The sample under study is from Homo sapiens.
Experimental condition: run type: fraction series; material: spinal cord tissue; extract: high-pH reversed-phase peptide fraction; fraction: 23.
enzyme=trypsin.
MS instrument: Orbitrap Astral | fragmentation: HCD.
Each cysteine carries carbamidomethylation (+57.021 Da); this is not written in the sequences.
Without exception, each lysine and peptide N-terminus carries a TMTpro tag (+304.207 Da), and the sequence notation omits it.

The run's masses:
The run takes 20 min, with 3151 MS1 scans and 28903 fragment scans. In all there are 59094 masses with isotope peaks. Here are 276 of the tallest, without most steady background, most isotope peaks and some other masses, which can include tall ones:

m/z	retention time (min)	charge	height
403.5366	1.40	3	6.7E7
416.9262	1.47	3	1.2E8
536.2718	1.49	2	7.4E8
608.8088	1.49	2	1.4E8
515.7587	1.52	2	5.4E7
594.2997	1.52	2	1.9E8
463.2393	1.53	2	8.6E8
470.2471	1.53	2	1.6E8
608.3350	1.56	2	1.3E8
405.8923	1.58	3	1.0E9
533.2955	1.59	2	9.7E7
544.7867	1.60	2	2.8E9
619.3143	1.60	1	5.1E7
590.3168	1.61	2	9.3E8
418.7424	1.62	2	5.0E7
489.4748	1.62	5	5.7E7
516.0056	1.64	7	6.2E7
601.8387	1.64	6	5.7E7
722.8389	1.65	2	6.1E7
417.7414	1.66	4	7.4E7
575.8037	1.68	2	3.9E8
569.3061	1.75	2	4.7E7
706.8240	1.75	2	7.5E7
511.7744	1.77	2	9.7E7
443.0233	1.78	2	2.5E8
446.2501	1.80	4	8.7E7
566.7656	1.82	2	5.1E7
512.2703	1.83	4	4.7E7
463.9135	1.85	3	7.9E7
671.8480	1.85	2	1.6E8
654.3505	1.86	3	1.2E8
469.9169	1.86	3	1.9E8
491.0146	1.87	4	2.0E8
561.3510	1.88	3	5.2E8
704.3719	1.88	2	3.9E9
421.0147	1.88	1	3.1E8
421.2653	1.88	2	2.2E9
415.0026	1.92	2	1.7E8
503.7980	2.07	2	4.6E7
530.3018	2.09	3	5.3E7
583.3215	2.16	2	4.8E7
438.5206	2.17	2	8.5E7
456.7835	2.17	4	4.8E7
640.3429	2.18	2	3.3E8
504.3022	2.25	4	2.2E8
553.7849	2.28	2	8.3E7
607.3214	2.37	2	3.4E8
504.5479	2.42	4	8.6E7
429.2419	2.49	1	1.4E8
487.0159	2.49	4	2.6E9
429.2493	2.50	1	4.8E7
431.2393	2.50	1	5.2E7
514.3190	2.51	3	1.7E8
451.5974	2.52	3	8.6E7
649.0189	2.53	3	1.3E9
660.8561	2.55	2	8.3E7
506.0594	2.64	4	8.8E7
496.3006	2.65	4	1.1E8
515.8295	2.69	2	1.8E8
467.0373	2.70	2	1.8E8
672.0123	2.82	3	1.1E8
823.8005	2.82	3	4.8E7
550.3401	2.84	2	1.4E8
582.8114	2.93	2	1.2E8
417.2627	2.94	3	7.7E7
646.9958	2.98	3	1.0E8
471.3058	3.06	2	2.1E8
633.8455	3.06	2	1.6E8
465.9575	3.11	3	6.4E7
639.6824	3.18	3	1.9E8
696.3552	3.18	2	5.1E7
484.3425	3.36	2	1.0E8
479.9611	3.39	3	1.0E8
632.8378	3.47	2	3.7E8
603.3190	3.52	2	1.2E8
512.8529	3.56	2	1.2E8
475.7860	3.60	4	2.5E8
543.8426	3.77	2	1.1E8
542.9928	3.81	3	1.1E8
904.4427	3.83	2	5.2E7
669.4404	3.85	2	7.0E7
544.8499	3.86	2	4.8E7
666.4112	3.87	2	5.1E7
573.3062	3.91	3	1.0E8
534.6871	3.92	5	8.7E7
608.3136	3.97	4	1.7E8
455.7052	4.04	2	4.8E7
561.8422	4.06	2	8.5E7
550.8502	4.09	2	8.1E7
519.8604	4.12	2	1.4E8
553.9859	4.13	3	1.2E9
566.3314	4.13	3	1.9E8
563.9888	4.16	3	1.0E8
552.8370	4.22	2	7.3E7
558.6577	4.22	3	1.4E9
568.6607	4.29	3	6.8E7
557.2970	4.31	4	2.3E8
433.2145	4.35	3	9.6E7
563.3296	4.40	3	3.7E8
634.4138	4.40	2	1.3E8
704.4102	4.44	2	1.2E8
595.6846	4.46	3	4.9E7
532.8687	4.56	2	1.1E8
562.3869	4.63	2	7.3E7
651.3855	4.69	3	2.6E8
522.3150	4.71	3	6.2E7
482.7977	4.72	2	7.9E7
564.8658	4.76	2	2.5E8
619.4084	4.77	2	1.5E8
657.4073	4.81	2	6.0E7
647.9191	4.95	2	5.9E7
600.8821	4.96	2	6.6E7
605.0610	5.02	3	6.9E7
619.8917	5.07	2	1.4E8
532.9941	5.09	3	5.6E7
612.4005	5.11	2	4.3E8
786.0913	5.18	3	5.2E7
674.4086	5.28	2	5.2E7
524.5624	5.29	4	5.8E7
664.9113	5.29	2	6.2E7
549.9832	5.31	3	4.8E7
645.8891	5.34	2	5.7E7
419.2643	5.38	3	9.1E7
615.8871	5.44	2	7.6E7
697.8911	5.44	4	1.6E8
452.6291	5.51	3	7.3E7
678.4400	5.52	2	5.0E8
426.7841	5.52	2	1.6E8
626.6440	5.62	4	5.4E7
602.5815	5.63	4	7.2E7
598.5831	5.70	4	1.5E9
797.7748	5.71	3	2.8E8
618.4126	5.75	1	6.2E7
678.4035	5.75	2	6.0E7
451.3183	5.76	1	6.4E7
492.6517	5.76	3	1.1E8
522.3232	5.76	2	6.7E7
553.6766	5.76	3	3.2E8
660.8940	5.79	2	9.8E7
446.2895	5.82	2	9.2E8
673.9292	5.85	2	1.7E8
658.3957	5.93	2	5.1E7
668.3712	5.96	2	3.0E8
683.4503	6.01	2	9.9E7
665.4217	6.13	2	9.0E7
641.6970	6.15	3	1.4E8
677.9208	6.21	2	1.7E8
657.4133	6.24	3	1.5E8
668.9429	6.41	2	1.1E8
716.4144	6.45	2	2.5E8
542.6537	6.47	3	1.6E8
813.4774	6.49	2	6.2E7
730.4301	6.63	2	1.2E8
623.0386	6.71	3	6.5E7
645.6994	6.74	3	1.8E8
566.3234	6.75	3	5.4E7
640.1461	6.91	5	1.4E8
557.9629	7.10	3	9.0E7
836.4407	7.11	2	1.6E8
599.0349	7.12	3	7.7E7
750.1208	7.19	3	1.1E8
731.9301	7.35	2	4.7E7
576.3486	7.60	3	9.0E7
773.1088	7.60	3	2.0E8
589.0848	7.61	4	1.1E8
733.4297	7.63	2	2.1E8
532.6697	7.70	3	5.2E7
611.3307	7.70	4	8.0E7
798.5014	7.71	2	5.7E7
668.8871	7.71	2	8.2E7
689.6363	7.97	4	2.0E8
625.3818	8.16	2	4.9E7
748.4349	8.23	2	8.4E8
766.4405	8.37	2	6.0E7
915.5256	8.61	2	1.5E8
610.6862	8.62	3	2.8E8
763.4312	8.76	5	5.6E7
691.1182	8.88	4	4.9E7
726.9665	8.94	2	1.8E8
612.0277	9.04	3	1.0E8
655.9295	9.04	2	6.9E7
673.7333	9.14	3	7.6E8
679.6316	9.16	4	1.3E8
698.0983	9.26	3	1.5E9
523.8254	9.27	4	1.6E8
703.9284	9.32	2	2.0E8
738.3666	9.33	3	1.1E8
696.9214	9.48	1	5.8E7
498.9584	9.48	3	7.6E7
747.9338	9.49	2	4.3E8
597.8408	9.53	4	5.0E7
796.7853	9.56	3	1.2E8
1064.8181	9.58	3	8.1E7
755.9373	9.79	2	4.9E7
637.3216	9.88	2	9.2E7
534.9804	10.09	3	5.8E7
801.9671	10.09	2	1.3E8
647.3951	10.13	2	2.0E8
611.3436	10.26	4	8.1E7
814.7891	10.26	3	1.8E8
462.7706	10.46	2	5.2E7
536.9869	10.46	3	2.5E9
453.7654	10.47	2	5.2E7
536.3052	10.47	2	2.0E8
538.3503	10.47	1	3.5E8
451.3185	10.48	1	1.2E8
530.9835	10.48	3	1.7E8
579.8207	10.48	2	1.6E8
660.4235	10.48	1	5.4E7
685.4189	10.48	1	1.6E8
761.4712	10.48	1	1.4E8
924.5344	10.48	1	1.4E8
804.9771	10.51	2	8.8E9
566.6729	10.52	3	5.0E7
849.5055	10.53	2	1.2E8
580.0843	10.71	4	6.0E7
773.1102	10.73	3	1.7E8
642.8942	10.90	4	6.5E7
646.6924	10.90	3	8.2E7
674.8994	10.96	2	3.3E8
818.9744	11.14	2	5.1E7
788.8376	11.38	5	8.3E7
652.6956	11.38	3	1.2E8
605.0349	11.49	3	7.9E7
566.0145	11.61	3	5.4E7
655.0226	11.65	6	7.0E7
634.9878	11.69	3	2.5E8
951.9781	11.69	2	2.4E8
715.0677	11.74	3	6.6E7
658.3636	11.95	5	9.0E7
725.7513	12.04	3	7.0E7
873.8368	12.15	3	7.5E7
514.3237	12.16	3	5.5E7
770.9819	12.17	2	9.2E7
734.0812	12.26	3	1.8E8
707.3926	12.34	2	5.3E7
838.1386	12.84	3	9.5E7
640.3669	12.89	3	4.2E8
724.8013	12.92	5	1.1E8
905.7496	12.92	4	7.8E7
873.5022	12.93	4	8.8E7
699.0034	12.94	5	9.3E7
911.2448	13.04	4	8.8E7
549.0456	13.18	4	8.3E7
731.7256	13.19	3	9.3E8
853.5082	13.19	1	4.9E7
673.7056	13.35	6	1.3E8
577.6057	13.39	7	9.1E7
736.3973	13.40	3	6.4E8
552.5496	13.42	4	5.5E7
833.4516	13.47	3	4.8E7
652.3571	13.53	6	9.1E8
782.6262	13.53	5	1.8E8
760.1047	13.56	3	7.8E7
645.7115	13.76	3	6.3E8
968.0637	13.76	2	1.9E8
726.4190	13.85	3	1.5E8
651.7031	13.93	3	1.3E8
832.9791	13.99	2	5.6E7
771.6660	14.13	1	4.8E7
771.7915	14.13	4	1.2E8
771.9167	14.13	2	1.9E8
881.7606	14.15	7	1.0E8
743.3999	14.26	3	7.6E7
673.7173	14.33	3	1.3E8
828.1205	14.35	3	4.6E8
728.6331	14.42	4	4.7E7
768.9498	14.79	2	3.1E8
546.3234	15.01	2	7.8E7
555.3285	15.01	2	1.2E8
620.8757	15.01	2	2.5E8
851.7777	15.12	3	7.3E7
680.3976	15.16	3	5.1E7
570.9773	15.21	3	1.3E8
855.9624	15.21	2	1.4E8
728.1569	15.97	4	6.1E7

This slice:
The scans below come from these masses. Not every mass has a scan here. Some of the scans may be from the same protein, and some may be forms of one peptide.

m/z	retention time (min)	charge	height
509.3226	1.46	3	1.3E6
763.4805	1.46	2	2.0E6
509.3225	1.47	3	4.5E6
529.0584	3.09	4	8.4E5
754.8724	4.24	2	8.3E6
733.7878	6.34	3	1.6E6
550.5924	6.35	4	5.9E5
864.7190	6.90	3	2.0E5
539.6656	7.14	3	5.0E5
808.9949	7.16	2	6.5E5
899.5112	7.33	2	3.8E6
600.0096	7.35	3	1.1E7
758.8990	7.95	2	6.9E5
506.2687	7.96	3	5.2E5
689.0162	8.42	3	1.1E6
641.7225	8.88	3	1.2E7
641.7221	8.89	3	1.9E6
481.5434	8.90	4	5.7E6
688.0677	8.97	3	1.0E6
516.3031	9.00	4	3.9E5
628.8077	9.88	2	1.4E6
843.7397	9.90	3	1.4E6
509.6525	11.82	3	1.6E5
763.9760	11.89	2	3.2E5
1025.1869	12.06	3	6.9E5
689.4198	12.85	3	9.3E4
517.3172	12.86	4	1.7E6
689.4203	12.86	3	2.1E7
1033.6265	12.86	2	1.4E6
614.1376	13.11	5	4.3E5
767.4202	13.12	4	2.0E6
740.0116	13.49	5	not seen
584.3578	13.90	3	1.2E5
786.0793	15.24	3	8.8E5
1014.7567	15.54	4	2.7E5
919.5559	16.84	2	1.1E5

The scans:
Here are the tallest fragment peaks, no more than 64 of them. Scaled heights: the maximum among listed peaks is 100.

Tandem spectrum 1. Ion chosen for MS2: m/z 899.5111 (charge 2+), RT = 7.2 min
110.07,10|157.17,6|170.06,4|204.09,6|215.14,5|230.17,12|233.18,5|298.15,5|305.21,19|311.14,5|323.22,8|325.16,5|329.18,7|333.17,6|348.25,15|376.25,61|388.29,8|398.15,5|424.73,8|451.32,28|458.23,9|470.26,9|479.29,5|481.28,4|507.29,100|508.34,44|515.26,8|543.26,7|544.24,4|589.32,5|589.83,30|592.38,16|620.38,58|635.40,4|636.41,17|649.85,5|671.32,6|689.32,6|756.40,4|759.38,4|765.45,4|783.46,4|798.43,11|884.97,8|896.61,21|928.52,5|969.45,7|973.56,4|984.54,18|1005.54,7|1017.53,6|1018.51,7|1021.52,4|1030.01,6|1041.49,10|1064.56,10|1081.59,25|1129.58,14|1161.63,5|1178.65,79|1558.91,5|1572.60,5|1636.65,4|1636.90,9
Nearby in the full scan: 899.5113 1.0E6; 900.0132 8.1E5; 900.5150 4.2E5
Assigned peaks: {"b2": 507.29, "y8": 1178.65, "b1": 376.25, "b3": 620.38, "y2": 508.34, "y8^2+": 589.83, "y1": 451.32, "y7": 1081.59, "tag ion": 305.21, "y6": 984.54, "y3": 636.41, "a3": 592.38, "a1": 348.25, "y7-NH3": 1064.56, "PPNSF internal": 543.26, "PPNSFQ internal": 671.32, "b6": 928.52, "y8-NH3": 1161.63, "a2": 479.29, "y4": 783.46}
Interpretation: AMLPPNSFQGK (99%)
From: 2,4-dienoyl-CoA reductase [(3E)-enoyl-CoA-producing], mitochondrial (DECR1, Q16698)

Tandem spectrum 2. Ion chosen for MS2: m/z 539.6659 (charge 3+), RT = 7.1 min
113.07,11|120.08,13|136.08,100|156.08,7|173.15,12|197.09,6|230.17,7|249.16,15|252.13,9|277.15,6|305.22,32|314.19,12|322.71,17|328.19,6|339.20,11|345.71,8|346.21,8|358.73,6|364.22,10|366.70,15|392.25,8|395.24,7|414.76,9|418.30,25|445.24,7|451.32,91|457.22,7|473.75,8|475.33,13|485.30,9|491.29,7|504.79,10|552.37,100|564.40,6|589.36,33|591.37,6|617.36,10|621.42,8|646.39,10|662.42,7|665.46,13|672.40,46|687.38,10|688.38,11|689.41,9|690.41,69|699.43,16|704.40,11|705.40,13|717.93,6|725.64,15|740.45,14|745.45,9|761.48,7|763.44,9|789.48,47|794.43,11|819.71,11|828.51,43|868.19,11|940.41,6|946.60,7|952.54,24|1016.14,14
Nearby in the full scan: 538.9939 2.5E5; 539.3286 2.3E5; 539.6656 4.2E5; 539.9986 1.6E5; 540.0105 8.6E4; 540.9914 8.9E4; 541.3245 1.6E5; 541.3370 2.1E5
Assigned peaks: {"immonium Y": 136.08, "y2": 552.37, "y1": 451.32, "b4": 690.41, "b5": 789.48, "b4-H2O": 672.40, "y4": 828.51, "b3": 589.36, "tag ion": 305.22, "b1": 418.30, "b6": 952.54, "YI-CO internal": 249.16, "b2": 475.33, "y3": 665.46, "y4^2+": 414.76, "a5": 761.48, "a4": 662.42, "YI internal": 277.15}
Interpretation: IGNTVYITK (99%)
From: ADAMTS-like protein 3 (ADAMTSL3, P82987)

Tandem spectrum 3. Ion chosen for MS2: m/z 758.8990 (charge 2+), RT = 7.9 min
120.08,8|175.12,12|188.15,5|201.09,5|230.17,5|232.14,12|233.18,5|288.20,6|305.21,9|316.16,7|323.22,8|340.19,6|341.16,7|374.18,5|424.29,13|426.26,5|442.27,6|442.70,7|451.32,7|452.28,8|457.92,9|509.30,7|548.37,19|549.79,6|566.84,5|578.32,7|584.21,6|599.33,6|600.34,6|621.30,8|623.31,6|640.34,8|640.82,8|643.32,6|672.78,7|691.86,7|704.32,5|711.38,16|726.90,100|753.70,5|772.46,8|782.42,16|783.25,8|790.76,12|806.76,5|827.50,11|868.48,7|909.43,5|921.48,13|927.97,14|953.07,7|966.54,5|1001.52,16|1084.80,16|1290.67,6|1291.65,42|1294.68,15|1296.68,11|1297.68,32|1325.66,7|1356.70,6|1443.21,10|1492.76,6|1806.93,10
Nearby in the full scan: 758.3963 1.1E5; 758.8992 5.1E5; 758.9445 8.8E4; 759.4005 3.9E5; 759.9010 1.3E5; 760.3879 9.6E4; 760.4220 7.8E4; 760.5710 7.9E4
Assigned peaks: {"prec-CH4SO^2+": 726.90, "b4": 711.38, "y11-CH4SO": 1001.52, "a1": 424.29, "y1": 175.12, "tag ion": 305.21, "b1": 452.28, "b3": 640.34, "immonium F": 120.08, "b2": 509.30, "y6-CH4SO": 600.34, "b7": 966.54}
Interpretation: FGMAAALAGTM[+15.9949]R (90%)
From: Very long-chain specific acyl-CoA dehydrogenase, mitochondrial (ACADVL, P49748)

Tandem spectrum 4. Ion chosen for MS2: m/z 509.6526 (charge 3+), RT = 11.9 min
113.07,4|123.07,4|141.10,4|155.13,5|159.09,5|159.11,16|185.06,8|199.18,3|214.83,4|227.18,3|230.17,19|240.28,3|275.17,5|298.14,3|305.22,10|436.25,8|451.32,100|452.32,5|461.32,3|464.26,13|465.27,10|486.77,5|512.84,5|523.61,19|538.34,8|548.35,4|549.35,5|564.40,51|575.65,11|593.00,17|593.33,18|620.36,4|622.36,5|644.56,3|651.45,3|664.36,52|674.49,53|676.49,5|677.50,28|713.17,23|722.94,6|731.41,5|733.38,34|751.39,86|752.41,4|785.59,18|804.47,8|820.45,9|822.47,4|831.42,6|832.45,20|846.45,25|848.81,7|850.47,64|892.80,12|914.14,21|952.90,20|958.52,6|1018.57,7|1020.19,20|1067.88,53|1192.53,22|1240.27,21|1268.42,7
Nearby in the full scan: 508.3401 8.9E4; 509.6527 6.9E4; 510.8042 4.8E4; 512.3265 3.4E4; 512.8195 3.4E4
Assigned peaks: {"y1": 451.32, "b4": 751.39, "b5": 850.47, "b3": 664.36, "y2": 564.40, "b4-H2O": 733.38, "y3": 677.50, "b5-H2O": 832.45, "tag ion": 305.22, "b1": 436.25, "a5": 822.47}
Interpretation: MLDSVLLK (99%)
From: Son of sevenless homolog 2 (SOS2, Q07890)

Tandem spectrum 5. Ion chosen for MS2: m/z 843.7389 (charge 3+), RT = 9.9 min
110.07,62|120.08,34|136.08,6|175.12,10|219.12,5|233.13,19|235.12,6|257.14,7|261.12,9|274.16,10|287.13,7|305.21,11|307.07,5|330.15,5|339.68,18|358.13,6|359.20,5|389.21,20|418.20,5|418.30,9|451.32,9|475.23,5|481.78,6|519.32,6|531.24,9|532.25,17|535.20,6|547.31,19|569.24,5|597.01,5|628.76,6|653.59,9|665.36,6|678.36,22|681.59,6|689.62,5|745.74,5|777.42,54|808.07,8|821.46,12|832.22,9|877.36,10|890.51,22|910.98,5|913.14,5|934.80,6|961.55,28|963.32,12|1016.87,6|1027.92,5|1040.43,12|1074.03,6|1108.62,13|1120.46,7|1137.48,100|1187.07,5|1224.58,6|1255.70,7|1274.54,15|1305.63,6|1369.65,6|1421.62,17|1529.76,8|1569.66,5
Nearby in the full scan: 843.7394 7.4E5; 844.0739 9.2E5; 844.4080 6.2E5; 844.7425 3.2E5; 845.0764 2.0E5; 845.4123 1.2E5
Assigned peaks: {"y11": 1137.48, "immonium H": 110.07, "b4": 777.42, "immonium F": 120.08, "b6": 961.55, "b3": 678.36, "b5": 890.51, "b2": 547.31, "PY-CO internal": 233.13, "y13": 1421.62, "y6": 532.25, "y12": 1274.54, "b7": 1108.62, "y10": 1040.43, "tag ion": 305.21, "y9": 877.36, "y1": 175.12, "PY internal": 261.12, "y11-NH3": 1120.46, "b8": 1255.70, "y2-NH3": 287.13, "y12-H2O^2+": 628.76, "PYCN internal": 535.20, "a2": 519.32, "HP internal": 235.12, "immonium Y": 136.08, "y4": 418.20, "y5": 475.23, "y11^2+": 569.24, "AF internal": 219.12}
Interpretation: NQMVIAFFHPYCNAGGGGER (99%)
From: GDP-Man:Man(3)GlcNAc(2)-PP-Dol alpha-1,2-mannosyltransferase (ALG11, Q2TAA5)

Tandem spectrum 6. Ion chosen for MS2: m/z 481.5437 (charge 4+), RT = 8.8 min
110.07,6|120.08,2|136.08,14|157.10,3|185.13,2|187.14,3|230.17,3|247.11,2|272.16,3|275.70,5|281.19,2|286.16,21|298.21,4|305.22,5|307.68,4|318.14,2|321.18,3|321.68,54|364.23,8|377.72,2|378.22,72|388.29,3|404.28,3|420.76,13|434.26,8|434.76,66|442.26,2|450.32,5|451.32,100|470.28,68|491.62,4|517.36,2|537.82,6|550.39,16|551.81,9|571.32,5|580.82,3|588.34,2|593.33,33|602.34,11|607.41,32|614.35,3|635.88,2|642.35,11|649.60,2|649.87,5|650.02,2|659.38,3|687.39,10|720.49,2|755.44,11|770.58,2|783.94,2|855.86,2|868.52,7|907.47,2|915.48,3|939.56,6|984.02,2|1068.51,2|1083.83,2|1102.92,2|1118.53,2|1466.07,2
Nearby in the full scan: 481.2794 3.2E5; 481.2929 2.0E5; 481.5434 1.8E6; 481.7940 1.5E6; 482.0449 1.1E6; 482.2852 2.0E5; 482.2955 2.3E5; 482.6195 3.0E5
Assigned peaks: {"y1": 451.32, "b4^2+": 378.22, "b6^2+": 470.28, "b5^2+": 434.76, "b3^2+": 321.68, "b8-H2O^2+": 593.33, "y3": 607.41, "b2^2+": 286.16, "y2": 550.39, "immonium Y": 136.08, "b4": 755.44, "b8^2+": 602.34, "b3": 642.35, "b10^2+": 687.39, "b7^2+": 551.81, "b1": 434.26, "b5": 868.52, "immonium H": 110.07, "b6": 939.56, "b9-H2O^2+": 649.87, "b2": 571.32, "tag ion": 305.22, "y2^2+": 275.70, "ALL internal": 298.21, "TLG internal": 272.16, "a3": 614.35, "GV internal": 157.10, "y4": 720.49, "AL internal": 185.13}
Interpretation: EHALLAYTLGVK (99%)
From: Elongation factor 1-alpha 1 (EEF1A1, P68104) (or a close relative)

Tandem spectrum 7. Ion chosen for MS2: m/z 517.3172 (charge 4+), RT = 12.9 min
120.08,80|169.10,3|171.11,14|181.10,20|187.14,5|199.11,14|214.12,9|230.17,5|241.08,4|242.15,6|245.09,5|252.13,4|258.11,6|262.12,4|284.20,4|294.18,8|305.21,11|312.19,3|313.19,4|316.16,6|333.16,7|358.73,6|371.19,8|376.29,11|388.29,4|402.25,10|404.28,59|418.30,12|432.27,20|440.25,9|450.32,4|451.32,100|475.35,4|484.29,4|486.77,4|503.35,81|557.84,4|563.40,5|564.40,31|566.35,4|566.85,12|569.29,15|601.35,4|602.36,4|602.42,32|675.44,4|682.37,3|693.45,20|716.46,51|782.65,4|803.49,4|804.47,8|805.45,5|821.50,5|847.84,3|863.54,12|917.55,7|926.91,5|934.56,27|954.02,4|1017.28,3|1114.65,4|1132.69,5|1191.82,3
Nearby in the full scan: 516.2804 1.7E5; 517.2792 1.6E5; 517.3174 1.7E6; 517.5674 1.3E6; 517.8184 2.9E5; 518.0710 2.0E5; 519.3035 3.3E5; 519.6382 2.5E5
Assigned peaks: {"y1": 451.32, "b2": 503.35, "immonium F": 120.08, "b1": 404.28, "b4": 716.46, "b3": 602.42, "y2": 564.40, "b6": 934.56, "PT-H2O internal": 181.10, "y3": 693.45, "PTIQE internal": 569.29, "PT-CO internal": 171.11, "PT internal": 199.11, "y7^2+": 566.85, "b5": 863.54, "tag ion": 305.21, "a1": 376.29, "y4-H2O^2+": 402.25, "PTIQ internal": 440.25, "VN internal": 214.12, "IQE internal": 371.19, "PTI-H2O internal": 294.18, "y4-NH3": 804.47, "b6-NH3": 917.55, "NFA internal": 333.16, "IQ internal": 242.15, "FAP internal": 316.16, "QE internal": 258.11, "y4": 821.50, "y3-H2O": 675.44, "NF internal": 262.12, "a2": 475.35, "VVN internal": 313.19, "y4-H2O": 803.49, "y8^2+": 602.36, "b8-H2O": 1114.65, "y7-H2O^2+": 557.84, "AP internal": 169.10, "PTIQEI internal": 682.37, "PTI internal": 312.19}
Interpretation: VVVNFAPTIQEIK (99%)
From: Neuronal growth regulator 1 (NEGR1, Q7Z3B1)

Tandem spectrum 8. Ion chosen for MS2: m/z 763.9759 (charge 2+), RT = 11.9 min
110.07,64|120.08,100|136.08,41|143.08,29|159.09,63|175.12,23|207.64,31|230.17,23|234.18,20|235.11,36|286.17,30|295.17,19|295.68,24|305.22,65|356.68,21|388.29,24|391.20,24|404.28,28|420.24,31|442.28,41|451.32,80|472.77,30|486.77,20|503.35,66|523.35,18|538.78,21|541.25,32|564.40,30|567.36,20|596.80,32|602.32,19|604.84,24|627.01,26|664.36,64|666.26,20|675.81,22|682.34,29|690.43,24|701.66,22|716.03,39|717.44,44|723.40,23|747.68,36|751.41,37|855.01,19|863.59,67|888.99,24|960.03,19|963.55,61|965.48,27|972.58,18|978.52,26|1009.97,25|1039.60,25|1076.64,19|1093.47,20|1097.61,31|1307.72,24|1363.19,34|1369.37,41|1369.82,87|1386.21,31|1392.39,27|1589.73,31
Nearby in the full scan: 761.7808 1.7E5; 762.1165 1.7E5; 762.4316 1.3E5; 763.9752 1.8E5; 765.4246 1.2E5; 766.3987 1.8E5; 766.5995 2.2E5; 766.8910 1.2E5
The same neutral mass as scan 4, in a different charge state and at about the same time. Shared peaks include scan 4's b3, y1 and y2.
Assigned peaks: {"y1": 451.32, "y5": 863.59, "tag ion": 305.22, "b3": 664.36, "b6": 963.55, "y2": 564.40, "b7": 1076.64}
Interpretation: MLDSVLLK (90%)
From: Son of sevenless homolog 2 (SOS2, Q07890)

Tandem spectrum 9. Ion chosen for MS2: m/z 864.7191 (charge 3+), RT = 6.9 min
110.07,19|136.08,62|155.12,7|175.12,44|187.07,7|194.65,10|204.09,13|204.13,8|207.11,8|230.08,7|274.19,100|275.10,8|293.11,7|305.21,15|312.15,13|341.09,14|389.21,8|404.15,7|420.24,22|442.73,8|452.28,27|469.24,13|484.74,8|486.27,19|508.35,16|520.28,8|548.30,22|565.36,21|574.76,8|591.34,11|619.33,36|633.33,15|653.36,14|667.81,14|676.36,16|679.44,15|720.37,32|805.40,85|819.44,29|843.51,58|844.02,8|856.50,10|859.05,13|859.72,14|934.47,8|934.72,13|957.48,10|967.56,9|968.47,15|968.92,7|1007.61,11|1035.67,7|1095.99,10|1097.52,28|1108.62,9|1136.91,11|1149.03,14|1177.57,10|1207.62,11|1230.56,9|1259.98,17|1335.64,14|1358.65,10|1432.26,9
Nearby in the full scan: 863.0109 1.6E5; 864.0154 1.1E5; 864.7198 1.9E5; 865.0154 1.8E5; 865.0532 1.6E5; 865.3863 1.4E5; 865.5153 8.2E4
Assigned peaks: {"y2": 274.19, "b5": 805.40, "immonium Y": 136.08, "y1": 175.12, "b3": 619.33, "y6": 720.37, "y7": 819.44, "b7": 1097.52, "b1": 420.24, "b2": 548.30, "y4": 486.27, "b4": 676.36, "y5": 633.33, "b6": 968.47, "tag ion": 305.21, "y12": 1335.64, "PDV internal": 312.15, "y4-NH3": 469.24, "prec-NH3^3+": 859.05, "a3": 591.34, "y10": 1177.57, "y11-H2O": 1230.56, "EY-H2O internal": 275.10, "y8": 934.47, "y3": 389.21, "ND internal": 230.08, "GE internal": 187.07, "EY internal": 293.11}
Interpretation: DQAGEYECSAENDVSFPDVR (99%)
From: Neuronal growth regulator 1 (NEGR1, Q7Z3B1)

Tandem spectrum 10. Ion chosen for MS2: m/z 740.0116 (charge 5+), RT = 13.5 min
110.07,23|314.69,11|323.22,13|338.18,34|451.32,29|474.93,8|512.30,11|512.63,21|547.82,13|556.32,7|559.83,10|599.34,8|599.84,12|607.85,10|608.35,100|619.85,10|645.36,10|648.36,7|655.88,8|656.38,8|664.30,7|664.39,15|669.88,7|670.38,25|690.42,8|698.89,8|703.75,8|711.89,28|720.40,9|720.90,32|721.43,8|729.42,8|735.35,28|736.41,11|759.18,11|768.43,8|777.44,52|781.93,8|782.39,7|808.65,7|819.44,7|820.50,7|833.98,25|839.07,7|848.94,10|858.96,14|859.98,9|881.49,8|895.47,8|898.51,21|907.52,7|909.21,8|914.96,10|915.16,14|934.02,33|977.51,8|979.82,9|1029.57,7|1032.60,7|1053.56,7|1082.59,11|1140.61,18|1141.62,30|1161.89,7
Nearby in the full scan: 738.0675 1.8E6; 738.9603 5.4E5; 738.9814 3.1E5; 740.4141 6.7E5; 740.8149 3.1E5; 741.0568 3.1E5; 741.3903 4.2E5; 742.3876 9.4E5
Assigned peaks: {"y8^2+": 608.35, "b10^2+": 777.44, "b13^2+": 934.02, "b9^2+": 720.90, "y1": 451.32, "b9-H2O^2+": 711.89, "b8^2+": 670.38, "b11^2+": 833.98, "b12^2+": 898.51, "y12^2+": 858.96, "b5^2+": 547.82, "y8-NH3^2+": 599.84, "b4^2+": 512.30, "prec-H2O^5+": 736.41, "b25^3+": 1082.59, "y7^2+": 559.83, "b7^2+": 619.85, "y8-H2O^2+": 599.34, "b10-H2O^2+": 768.43, "y9-NH3^2+": 656.38, "y9-H2O^2+": 655.88, "y10^2+": 721.43}
Interpretation: KDGNASGTTLLEALDCILPPTRPTDK (99%)
From: Elongation factor 1-alpha 1 (EEF1A1, P68104) (or a close relative)

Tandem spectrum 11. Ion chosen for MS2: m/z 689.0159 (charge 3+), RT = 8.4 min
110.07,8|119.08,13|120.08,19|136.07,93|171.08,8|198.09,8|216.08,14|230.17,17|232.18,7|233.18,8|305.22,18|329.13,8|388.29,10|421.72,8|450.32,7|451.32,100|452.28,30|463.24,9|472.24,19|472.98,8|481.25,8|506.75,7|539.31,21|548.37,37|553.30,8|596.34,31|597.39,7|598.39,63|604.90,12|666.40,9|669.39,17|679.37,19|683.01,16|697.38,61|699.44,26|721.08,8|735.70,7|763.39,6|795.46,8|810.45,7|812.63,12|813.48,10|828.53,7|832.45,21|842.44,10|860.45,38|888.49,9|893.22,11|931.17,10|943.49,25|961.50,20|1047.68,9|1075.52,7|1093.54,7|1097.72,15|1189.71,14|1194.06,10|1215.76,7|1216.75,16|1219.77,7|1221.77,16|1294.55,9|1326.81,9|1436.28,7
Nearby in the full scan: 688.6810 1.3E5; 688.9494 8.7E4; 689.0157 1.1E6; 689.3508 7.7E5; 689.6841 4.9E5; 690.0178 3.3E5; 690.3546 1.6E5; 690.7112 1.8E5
Assigned peaks: {"y1": 451.32, "immonium Y": 136.07, "y2": 598.39, "b4": 697.38, "b5": 860.45, "b3": 596.34, "b1": 452.28, "y3": 699.44, "b6-H2O": 943.49, "b2": 539.31, "a5": 832.45, "b6": 961.50, "b4-H2O": 679.37, "immonium F": 120.08, "tag ion": 305.22, "a4": 669.39, "prec-H2O^3+": 683.01, "y4": 813.48, "b5-H2O": 842.44, "y4-H2O": 795.46}
Interpretation: FSGTYTCMNTFK (99%)
From: Short-chain dehydrogenase/reductase 3 (DHRS3, O75911)

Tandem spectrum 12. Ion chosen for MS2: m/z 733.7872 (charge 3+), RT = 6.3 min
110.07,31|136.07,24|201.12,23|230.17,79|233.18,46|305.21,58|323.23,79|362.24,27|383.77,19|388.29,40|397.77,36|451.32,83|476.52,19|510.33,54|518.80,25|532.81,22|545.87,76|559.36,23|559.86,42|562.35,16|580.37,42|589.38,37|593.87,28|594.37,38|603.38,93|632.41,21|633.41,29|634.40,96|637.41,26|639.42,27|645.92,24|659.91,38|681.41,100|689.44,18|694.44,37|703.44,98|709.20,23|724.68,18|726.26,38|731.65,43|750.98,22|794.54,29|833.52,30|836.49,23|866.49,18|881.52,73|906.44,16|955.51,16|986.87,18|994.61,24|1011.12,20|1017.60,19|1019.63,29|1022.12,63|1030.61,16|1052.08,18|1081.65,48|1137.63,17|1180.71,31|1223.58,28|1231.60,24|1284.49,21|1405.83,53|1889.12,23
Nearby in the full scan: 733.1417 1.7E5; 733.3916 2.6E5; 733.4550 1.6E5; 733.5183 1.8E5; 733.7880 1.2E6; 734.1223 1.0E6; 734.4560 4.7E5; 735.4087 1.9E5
Assigned peaks: {"y3": 681.41, "b8^2+": 703.44, "b6^2+": 603.38, "y1": 451.32, "y5": 881.52, "tag ion": 305.21, "b4^2+": 510.33, "y10": 1405.83, "y7": 1081.65, "b5^2+": 559.86, "y2": 580.37, "b7^2+": 659.91, "b6-H2O^2+": 594.37, "b8-H2O^2+": 694.44, "b2^2+": 397.77, "y8": 1180.71, "b2": 794.54, "b1": 362.24, "y6": 994.61, "SI internal": 201.12, "b9-H2O^2+": 750.98, "y7-NH3^2+": 532.81, "y2-H2O": 562.35}
Interpretation: GKPQVSISITEK (99%)
From: AP-5 complex subunit mu-1 (AP5M1, Q9H0R1)

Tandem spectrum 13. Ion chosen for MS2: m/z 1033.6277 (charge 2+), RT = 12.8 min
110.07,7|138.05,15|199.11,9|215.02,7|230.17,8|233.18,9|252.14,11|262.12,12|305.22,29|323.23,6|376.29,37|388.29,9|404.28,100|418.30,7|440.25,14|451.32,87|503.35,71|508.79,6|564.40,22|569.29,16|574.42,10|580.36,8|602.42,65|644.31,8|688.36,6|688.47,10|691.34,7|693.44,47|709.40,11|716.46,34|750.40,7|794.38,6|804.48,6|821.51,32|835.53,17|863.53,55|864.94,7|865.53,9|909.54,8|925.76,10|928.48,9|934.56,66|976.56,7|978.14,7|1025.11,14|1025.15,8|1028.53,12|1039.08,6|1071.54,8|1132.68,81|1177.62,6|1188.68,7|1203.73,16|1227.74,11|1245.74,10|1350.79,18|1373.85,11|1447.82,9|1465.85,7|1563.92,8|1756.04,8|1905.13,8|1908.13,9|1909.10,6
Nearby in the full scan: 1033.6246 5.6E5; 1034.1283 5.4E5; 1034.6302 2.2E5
Same neutral mass as scan 7, in a different charge state and at about the same time. Shared peaks include that scan's b3, b4, b5, b6, y1, y2, y3 and y4.
Assigned peaks: {"b1": 404.28, "y1": 451.32, "b8": 1132.68, "b2": 503.35, "b6": 934.56, "b3": 602.42, "b5": 863.53, "y3": 693.44, "a1": 376.29, "b4": 716.46, "y4": 821.51, "tag ion": 305.22, "y2": 564.40, "y9": 1350.79, "a5": 835.53, "y8": 1203.73, "PTIQE internal": 569.29, "prec-NH3^2+": 1025.11, "PTIQ internal": 440.25, "NF internal": 262.12, "b9-H2O": 1227.74, "a4": 688.47, "b9": 1245.74, "a3": 574.42, "PT internal": 199.11, "y10-NH3": 1447.82, "y11": 1563.92, "y4-NH3": 804.48}
Interpretation: VVVNFAPTIQEIK (99%)
From: Neuronal growth regulator 1 (NEGR1, Q7Z3B1)

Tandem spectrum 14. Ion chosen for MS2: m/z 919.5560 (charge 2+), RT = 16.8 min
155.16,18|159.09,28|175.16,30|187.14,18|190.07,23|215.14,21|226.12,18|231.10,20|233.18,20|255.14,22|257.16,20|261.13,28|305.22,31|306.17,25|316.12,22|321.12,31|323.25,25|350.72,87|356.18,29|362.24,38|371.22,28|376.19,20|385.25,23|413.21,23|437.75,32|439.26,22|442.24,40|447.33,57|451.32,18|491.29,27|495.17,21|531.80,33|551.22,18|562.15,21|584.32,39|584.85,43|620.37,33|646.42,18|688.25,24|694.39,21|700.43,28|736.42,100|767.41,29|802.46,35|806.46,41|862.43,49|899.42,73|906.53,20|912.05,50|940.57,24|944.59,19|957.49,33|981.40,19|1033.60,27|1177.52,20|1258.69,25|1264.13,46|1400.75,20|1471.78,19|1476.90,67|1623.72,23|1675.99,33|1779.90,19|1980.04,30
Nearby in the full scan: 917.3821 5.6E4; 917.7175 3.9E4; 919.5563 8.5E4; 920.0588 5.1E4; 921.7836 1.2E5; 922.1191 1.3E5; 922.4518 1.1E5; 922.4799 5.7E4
Assigned peaks: {"y13": 1476.90, "b1": 362.24, "b4": 700.43, "y3": 385.25, "y2-NH3": 255.14}
Interpretation: GPQLLALVEEVLPR (60%)
From: Podocalyxin-like protein 2 (PODXL2, Q9NZ53), if the peptide is right

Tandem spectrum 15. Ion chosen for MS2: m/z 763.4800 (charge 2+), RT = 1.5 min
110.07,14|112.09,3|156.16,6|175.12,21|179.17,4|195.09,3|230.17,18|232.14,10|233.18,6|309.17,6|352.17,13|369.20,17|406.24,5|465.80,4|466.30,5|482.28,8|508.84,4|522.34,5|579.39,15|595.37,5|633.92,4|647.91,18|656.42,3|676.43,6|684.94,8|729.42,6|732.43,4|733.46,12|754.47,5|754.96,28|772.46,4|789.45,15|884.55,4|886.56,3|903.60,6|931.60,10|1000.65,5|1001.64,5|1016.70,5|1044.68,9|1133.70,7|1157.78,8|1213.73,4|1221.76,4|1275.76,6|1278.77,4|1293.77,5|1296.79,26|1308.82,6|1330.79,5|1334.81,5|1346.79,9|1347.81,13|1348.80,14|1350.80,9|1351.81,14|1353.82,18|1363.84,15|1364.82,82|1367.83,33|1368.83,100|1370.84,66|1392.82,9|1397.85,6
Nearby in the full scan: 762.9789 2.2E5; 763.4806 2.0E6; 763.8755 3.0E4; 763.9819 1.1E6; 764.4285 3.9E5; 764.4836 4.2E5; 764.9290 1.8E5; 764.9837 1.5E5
Assigned peaks: {"prec-NH3^2+": 754.96, "y1": 175.12, "b6^2+": 647.91, "y3": 369.20, "b5^2+": 579.39, "y7": 789.45, "immonium H": 110.07, "y3-NH3": 352.17, "b3": 931.60, "y2": 232.14, "b4": 1044.68, "y4": 482.28, "b5": 1157.78, "a3": 903.60, "b7^2+": 676.43, "prec-H2O^2+": 754.47, "y5": 595.37, "b7-NH3": 1334.81, "y6": 732.43, "immonium R-NH3": 112.09}
Interpretation: KGHLIHGR (99%)
From: Acid ceramidase (ASAH1, Q13510)

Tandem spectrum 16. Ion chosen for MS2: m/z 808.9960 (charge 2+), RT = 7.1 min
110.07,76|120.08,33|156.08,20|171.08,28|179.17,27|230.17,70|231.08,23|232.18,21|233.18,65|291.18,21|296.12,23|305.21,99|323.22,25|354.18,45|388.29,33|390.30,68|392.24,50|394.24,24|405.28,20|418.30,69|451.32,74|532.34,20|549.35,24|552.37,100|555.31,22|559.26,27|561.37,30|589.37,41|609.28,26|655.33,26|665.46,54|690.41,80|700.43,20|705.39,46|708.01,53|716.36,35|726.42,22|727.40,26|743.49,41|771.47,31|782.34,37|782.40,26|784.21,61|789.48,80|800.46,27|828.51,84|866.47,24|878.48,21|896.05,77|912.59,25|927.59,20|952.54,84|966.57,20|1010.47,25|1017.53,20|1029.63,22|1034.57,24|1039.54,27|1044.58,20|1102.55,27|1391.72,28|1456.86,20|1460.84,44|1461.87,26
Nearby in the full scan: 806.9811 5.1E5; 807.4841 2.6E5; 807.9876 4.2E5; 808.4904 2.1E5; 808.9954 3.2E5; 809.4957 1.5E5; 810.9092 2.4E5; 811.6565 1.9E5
The same neutral mass as scan 2, at another charge and at about the same time. Shared peaks include scan 2's b3, b4, b5, b6, y1, y2, y3 and y4.
Assigned peaks: {"y2": 552.37, "tag ion": 305.21, "y4": 828.51, "b6": 952.54, "b4": 690.41, "b5": 789.48, "y1": 451.32, "b1": 418.30, "a1": 390.30, "y3": 665.46, "b3": 589.37, "b5-H2O": 771.47, "a3": 561.37, "y5": 927.59}
Interpretation: IGNTVYITK (99%)
From: ADAMTS-like protein 3 (ADAMTSL3, P82987)

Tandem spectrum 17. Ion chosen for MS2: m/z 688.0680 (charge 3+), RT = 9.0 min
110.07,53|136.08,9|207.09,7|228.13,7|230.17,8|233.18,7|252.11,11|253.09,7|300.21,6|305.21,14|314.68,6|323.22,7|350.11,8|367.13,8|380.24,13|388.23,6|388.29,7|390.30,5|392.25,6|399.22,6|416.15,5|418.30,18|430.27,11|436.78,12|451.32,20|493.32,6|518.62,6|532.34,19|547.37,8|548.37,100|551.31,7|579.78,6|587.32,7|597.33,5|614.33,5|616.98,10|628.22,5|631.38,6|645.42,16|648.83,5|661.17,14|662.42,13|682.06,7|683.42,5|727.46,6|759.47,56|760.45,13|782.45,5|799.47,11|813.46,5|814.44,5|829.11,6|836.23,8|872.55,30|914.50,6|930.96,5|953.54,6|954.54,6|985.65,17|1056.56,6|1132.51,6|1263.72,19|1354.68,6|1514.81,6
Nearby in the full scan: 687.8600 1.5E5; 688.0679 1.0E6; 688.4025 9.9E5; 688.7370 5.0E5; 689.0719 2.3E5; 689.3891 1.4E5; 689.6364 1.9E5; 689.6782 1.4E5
Assigned peaks: {"y2": 548.37, "b4": 759.47, "immonium H": 110.07, "b5": 872.55, "y1": 451.32, "b8": 1263.72, "b2": 532.34, "b1": 418.30, "b6": 985.65, "b3": 645.42, "tag ion": 305.21, "y3": 662.42, "HN internal": 252.11, "y4": 799.47, "immonium Y": 136.08, "DHN internal": 367.13, "DH internal": 253.09, "prec-H2O^3+": 682.06, "NL internal": 228.13, "y7-NH3^2+": 587.32, "b10": 1514.81, "y5": 914.50, "y4-NH3": 782.45, "y11-NH3^2+": 814.44, "YDH internal": 416.15, "a1": 390.30}
Interpretation: INLNLIYDHNPK (99%)
From: Elongator complex protein 1 (ELP1, O95163)

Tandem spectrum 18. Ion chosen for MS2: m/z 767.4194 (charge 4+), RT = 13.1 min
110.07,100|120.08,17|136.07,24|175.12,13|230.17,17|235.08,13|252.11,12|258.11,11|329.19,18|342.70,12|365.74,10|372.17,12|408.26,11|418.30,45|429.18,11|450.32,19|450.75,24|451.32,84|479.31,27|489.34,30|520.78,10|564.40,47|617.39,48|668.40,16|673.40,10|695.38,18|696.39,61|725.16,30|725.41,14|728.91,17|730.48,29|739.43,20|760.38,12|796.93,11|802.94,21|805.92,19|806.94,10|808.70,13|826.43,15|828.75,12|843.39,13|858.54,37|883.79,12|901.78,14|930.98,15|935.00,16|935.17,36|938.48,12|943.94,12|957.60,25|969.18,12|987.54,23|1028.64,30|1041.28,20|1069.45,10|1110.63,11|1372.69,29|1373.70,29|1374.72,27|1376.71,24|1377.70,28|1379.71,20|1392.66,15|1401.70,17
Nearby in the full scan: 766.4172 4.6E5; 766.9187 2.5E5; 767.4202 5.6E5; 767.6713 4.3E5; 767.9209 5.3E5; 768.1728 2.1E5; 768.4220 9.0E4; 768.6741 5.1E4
Assigned peaks: {"immonium H": 110.07, "y1": 451.32, "b3": 617.39, "y2": 564.40, "b1": 418.30, "b5": 858.54, "b7": 1028.64, "b2": 489.34, "b4": 730.48, "b6": 957.60, "immonium Y": 136.07, "b14^2+": 987.54, "y10^2+": 805.92, "b10^2+": 728.91, "immonium F": 120.08, "AYH internal": 372.17, "y19^3+": 883.79, "y12^2+": 938.48, "NH internal": 252.11, "y4^2+": 408.26, "YHQ internal": 429.18, "y10-H2O^2+": 796.93, "QE internal": 258.11}
Interpretation: LAQLQVAYHQLFQEYDNHIK (99%)
From: NF-kappa-B essential modulator (IKBKG, Q9Y6K9)

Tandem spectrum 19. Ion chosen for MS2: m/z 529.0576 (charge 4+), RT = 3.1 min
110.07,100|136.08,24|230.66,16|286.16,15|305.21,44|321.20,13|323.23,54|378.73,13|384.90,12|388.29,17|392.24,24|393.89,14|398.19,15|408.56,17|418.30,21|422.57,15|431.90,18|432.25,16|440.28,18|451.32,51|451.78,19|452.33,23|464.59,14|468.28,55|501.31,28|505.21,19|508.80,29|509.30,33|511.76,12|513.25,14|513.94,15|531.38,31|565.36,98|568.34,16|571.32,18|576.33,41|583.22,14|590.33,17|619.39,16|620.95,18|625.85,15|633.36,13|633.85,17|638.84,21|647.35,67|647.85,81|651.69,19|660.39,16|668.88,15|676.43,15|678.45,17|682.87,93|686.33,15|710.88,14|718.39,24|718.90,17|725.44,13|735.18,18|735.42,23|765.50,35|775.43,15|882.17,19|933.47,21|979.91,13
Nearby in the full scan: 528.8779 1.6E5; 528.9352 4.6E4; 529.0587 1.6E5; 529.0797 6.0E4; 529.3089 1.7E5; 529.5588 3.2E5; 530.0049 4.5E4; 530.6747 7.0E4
Assigned peaks: {"immonium H": 110.07, "y2": 565.36, "b9^2+": 682.87, "b8^2+ M+1": 647.85, "b8^2+": 647.35, "y1": 451.32, "tag ion": 305.21, "b4": 765.50, "b6^2+ M+1": 509.30, "b2": 531.38, "b6^2+": 508.80, "immonium Y": 136.08, "b10^2+": 718.39, "b8-NH3^2+": 638.84, "b1": 418.30, "b5^2+": 451.78, "b8^3+": 431.90, "b7^2+": 590.33, "y3": 678.45, "b7^3+": 393.89}
Interpretation: IIPHHNYNAAINK (99%)
From: Coagulation factor IX (F9, P00740)

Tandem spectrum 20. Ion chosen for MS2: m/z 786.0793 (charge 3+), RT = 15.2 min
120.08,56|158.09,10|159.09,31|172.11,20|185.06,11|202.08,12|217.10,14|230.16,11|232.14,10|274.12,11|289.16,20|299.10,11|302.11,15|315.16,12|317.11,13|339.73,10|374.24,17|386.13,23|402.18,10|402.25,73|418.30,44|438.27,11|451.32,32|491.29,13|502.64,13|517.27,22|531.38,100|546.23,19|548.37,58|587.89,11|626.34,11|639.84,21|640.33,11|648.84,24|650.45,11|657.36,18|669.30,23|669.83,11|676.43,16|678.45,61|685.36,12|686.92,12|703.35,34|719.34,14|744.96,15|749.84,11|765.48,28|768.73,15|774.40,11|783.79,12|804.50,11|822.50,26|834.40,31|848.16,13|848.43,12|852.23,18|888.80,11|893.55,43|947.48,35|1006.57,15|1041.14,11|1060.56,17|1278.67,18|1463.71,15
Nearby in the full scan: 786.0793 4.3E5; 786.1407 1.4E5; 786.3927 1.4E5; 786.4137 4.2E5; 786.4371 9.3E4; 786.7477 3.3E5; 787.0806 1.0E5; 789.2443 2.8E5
Assigned peaks: {"b2": 531.38, "y4": 402.25, "b3": 678.45, "immonium F": 120.08, "b1": 418.30, "b6": 893.55, "y8": 947.48, "y6": 703.35, "y7": 834.40, "immonium W": 159.09, "b4": 765.48, "b5": 822.50, "y5": 517.27, "y3": 289.16, "IMWD internal": 546.23, "b10-H2O": 1278.67, "y9": 1060.56, "y13": 1463.71, "WD internal": 302.11, "SDN internal": 317.11, "NS internal": 202.08, "NSI internal": 315.16, "SDN-H2O internal": 299.10, "a3": 650.45, "WD-CO internal": 274.12, "b5-H2O": 804.50, "y1-NH3": 158.09, "y2": 232.14}
Interpretation: LLFSGASDNSIIMWDIGGR (99%)
From: WD repeat and FYVE domain-containing protein 1 (WDFY1, Q8IWB7)

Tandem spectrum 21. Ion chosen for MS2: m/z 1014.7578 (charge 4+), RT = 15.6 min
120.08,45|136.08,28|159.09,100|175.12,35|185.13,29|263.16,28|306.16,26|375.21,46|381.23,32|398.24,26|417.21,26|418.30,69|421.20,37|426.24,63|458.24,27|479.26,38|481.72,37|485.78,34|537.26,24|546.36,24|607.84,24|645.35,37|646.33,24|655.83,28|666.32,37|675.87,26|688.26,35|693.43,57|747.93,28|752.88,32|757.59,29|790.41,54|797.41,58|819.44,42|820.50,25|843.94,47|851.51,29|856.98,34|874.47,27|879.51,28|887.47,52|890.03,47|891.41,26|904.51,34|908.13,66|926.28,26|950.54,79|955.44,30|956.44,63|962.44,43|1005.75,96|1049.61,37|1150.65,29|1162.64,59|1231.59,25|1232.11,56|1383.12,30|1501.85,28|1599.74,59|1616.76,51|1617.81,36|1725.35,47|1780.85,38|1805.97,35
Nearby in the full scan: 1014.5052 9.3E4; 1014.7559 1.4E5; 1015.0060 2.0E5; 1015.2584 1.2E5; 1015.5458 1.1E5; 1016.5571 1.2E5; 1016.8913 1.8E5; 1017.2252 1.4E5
Assigned peaks: {"immonium W": 159.09, "b5": 950.54, "b1": 418.30, "PSAGL internal": 426.24, "y13-NH3": 1599.74, "b3": 693.43, "y13": 1616.76, "immonium F": 120.08, "y16^2+": 962.44, "b6": 1049.61, "y5": 666.32, "y1": 175.12, "a4": 851.51, "b7": 1150.65, "immonium Y": 136.08, "b4": 879.51, "WAVT internal": 458.24, "y22^2+": 1231.59, "b2": 546.36}
Interpretation: LQFWAVTAENEPSAGLLSGYPFQCLGFTPEHQR as its M+1 isotope (90%)
From: Lysosomal acid glucosylceramidase (GBA1, P04062)

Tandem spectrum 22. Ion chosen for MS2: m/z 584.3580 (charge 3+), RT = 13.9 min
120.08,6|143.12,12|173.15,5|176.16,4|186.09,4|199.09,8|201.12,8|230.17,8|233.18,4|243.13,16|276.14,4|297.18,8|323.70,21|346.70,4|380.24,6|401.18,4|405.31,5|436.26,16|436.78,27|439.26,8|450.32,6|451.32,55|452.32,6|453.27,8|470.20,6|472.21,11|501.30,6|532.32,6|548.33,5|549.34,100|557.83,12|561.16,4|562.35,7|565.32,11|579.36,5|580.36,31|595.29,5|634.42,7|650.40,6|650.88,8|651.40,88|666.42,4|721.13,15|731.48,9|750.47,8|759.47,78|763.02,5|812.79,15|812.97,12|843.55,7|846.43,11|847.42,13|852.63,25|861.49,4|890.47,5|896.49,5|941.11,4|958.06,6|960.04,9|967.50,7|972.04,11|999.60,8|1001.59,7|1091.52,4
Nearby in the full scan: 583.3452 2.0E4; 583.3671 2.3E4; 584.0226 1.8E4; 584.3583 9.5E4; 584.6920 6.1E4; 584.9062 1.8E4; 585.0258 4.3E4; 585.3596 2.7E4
Assigned peaks: {"b2": 549.34, "y3": 651.40, "b4": 759.47, "y1": 451.32, "y2": 580.36, "b1": 436.26, "LE internal": 243.13, "a4": 731.48, "y4": 750.47, "PLLE internal": 453.27, "y2-H2O": 562.35, "b6": 1001.59, "y5-H2O": 861.49}
Interpretation: MLPLLEVAEK (99%)
From: Olfactomedin-like protein 3 (OLFML3, Q9NRN5)

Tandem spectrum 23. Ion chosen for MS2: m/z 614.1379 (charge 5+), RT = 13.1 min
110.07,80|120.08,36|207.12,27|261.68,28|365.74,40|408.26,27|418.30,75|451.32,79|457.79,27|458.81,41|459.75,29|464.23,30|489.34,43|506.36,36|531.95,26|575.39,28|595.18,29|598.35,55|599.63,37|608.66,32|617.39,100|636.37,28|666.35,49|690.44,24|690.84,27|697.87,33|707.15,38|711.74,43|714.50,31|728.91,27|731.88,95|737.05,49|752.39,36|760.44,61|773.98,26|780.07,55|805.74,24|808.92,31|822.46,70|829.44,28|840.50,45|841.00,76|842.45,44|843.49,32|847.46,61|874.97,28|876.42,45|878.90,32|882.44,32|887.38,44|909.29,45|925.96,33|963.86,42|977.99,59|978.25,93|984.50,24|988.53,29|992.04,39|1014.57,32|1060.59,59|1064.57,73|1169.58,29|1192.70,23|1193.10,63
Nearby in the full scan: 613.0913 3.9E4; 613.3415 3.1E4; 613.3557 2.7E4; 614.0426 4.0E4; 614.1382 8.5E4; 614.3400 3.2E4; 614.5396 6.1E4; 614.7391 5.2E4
Same neutral mass as scan 18, at another charge and at about the same time. The peaks in common include that scan's b1, b2, b3, b10^2+, y1 and y4^2+.
Assigned peaks: {"b3": 617.39, "immonium H": 110.07, "y1": 451.32, "b1": 418.30, "y15^3+": 737.05, "b2": 489.34, "immonium F": 120.08, "y4^2+": 408.26, "b10^2+": 728.91}
Interpretation: LAQLQVAYHQLFQEYDNHIK (90%)
From: NF-kappa-B essential modulator (IKBKG, Q9Y6K9)

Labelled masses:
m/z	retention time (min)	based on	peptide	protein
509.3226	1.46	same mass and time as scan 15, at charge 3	KGHLIHGR	ASAH1
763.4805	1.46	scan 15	KGHLIHGR	ASAH1
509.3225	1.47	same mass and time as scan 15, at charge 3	KGHLIHGR	ASAH1
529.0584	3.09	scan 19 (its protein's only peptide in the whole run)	IIPHHNYNAAINK	F9 (rests on one peptide)
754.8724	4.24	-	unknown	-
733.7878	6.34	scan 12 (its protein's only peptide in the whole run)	GKPQVSISITEK	AP5M1 (rests on one peptide)
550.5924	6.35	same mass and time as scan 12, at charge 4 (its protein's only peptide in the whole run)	GKPQVSISITEK	AP5M1 (rests on one peptide)
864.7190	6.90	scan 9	DQAGEYECSAENDVSFPDVR	NEGR1
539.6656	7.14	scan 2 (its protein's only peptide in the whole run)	IGNTVYITK	ADAMTSL3 (rests on one peptide)
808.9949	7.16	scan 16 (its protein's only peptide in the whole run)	IGNTVYITK	ADAMTSL3 (rests on one peptide)
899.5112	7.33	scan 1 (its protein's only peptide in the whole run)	AMLPPNSFQGK	DECR1 (rests on one peptide)
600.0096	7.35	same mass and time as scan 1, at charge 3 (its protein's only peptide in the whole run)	AMLPPNSFQGK	DECR1 (rests on one peptide)
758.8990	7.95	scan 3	FGMAAALAGTM[+15.9949]R	ACADVL
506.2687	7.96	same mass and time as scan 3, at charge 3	FGMAAALAGTM[+15.9949]R	ACADVL
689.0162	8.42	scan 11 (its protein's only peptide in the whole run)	FSGTYTCMNTFK	DHRS3 (rests on one peptide)
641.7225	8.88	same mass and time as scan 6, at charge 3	EHALLAYTLGVK	EEF1A1 (or a close relative)
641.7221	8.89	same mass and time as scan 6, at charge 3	EHALLAYTLGVK	EEF1A1 (or a close relative)
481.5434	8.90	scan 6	EHALLAYTLGVK	EEF1A1 (or a close relative)
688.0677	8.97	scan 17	INLNLIYDHNPK	ELP1
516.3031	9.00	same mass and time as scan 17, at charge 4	INLNLIYDHNPK	ELP1
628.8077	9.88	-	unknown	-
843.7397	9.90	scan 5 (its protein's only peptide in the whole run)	NQMVIAFFHPYCNAGGGGER	ALG11 (rests on one peptide)
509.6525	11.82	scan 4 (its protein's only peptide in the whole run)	MLDSVLLK	SOS2 (rests on one peptide)
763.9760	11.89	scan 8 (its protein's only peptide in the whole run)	MLDSVLLK	SOS2 (rests on one peptide)
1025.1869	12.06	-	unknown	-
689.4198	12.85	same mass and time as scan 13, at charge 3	VVVNFAPTIQEIK	NEGR1
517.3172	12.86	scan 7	VVVNFAPTIQEIK	NEGR1
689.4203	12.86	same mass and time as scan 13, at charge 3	VVVNFAPTIQEIK	NEGR1
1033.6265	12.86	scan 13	VVVNFAPTIQEIK	NEGR1
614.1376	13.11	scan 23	LAQLQVAYHQLFQEYDNHIK	IKBKG
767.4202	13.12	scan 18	LAQLQVAYHQLFQEYDNHIK	IKBKG
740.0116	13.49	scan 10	KDGNASGTTLLEALDCILPPTRPTDK	EEF1A1 (or a close relative)
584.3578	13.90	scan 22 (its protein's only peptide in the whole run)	MLPLLEVAEK	OLFML3 (rests on one peptide)
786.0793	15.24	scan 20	LLFSGASDNSIIMWDIGGR	WDFY1
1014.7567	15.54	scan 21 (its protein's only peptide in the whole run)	LQFWAVTAENEPSAGLLSGYPFQCLGFTPEHQR as its M+1 isotope	GBA1 (rests on one peptide)
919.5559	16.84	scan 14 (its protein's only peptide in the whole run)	GPQLLALVEEVLPR (uncertain)	PODXL2, if the peptide is right (rests on one peptide)

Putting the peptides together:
- Scans 6 and 10: 2 peptides of Elongation factor 1-alpha 1 (EEF1A1, P68104). These scans cover residues 135-146 and 219-244 of its 462 residues. Each could also come from a close relative.
- Scans 7, 9 and 13: 2 peptides of Neuronal growth regulator 1 (NEGR1, Q7Z3B1). These scans cover residues 196-215 and 219-231 of its 354 residues.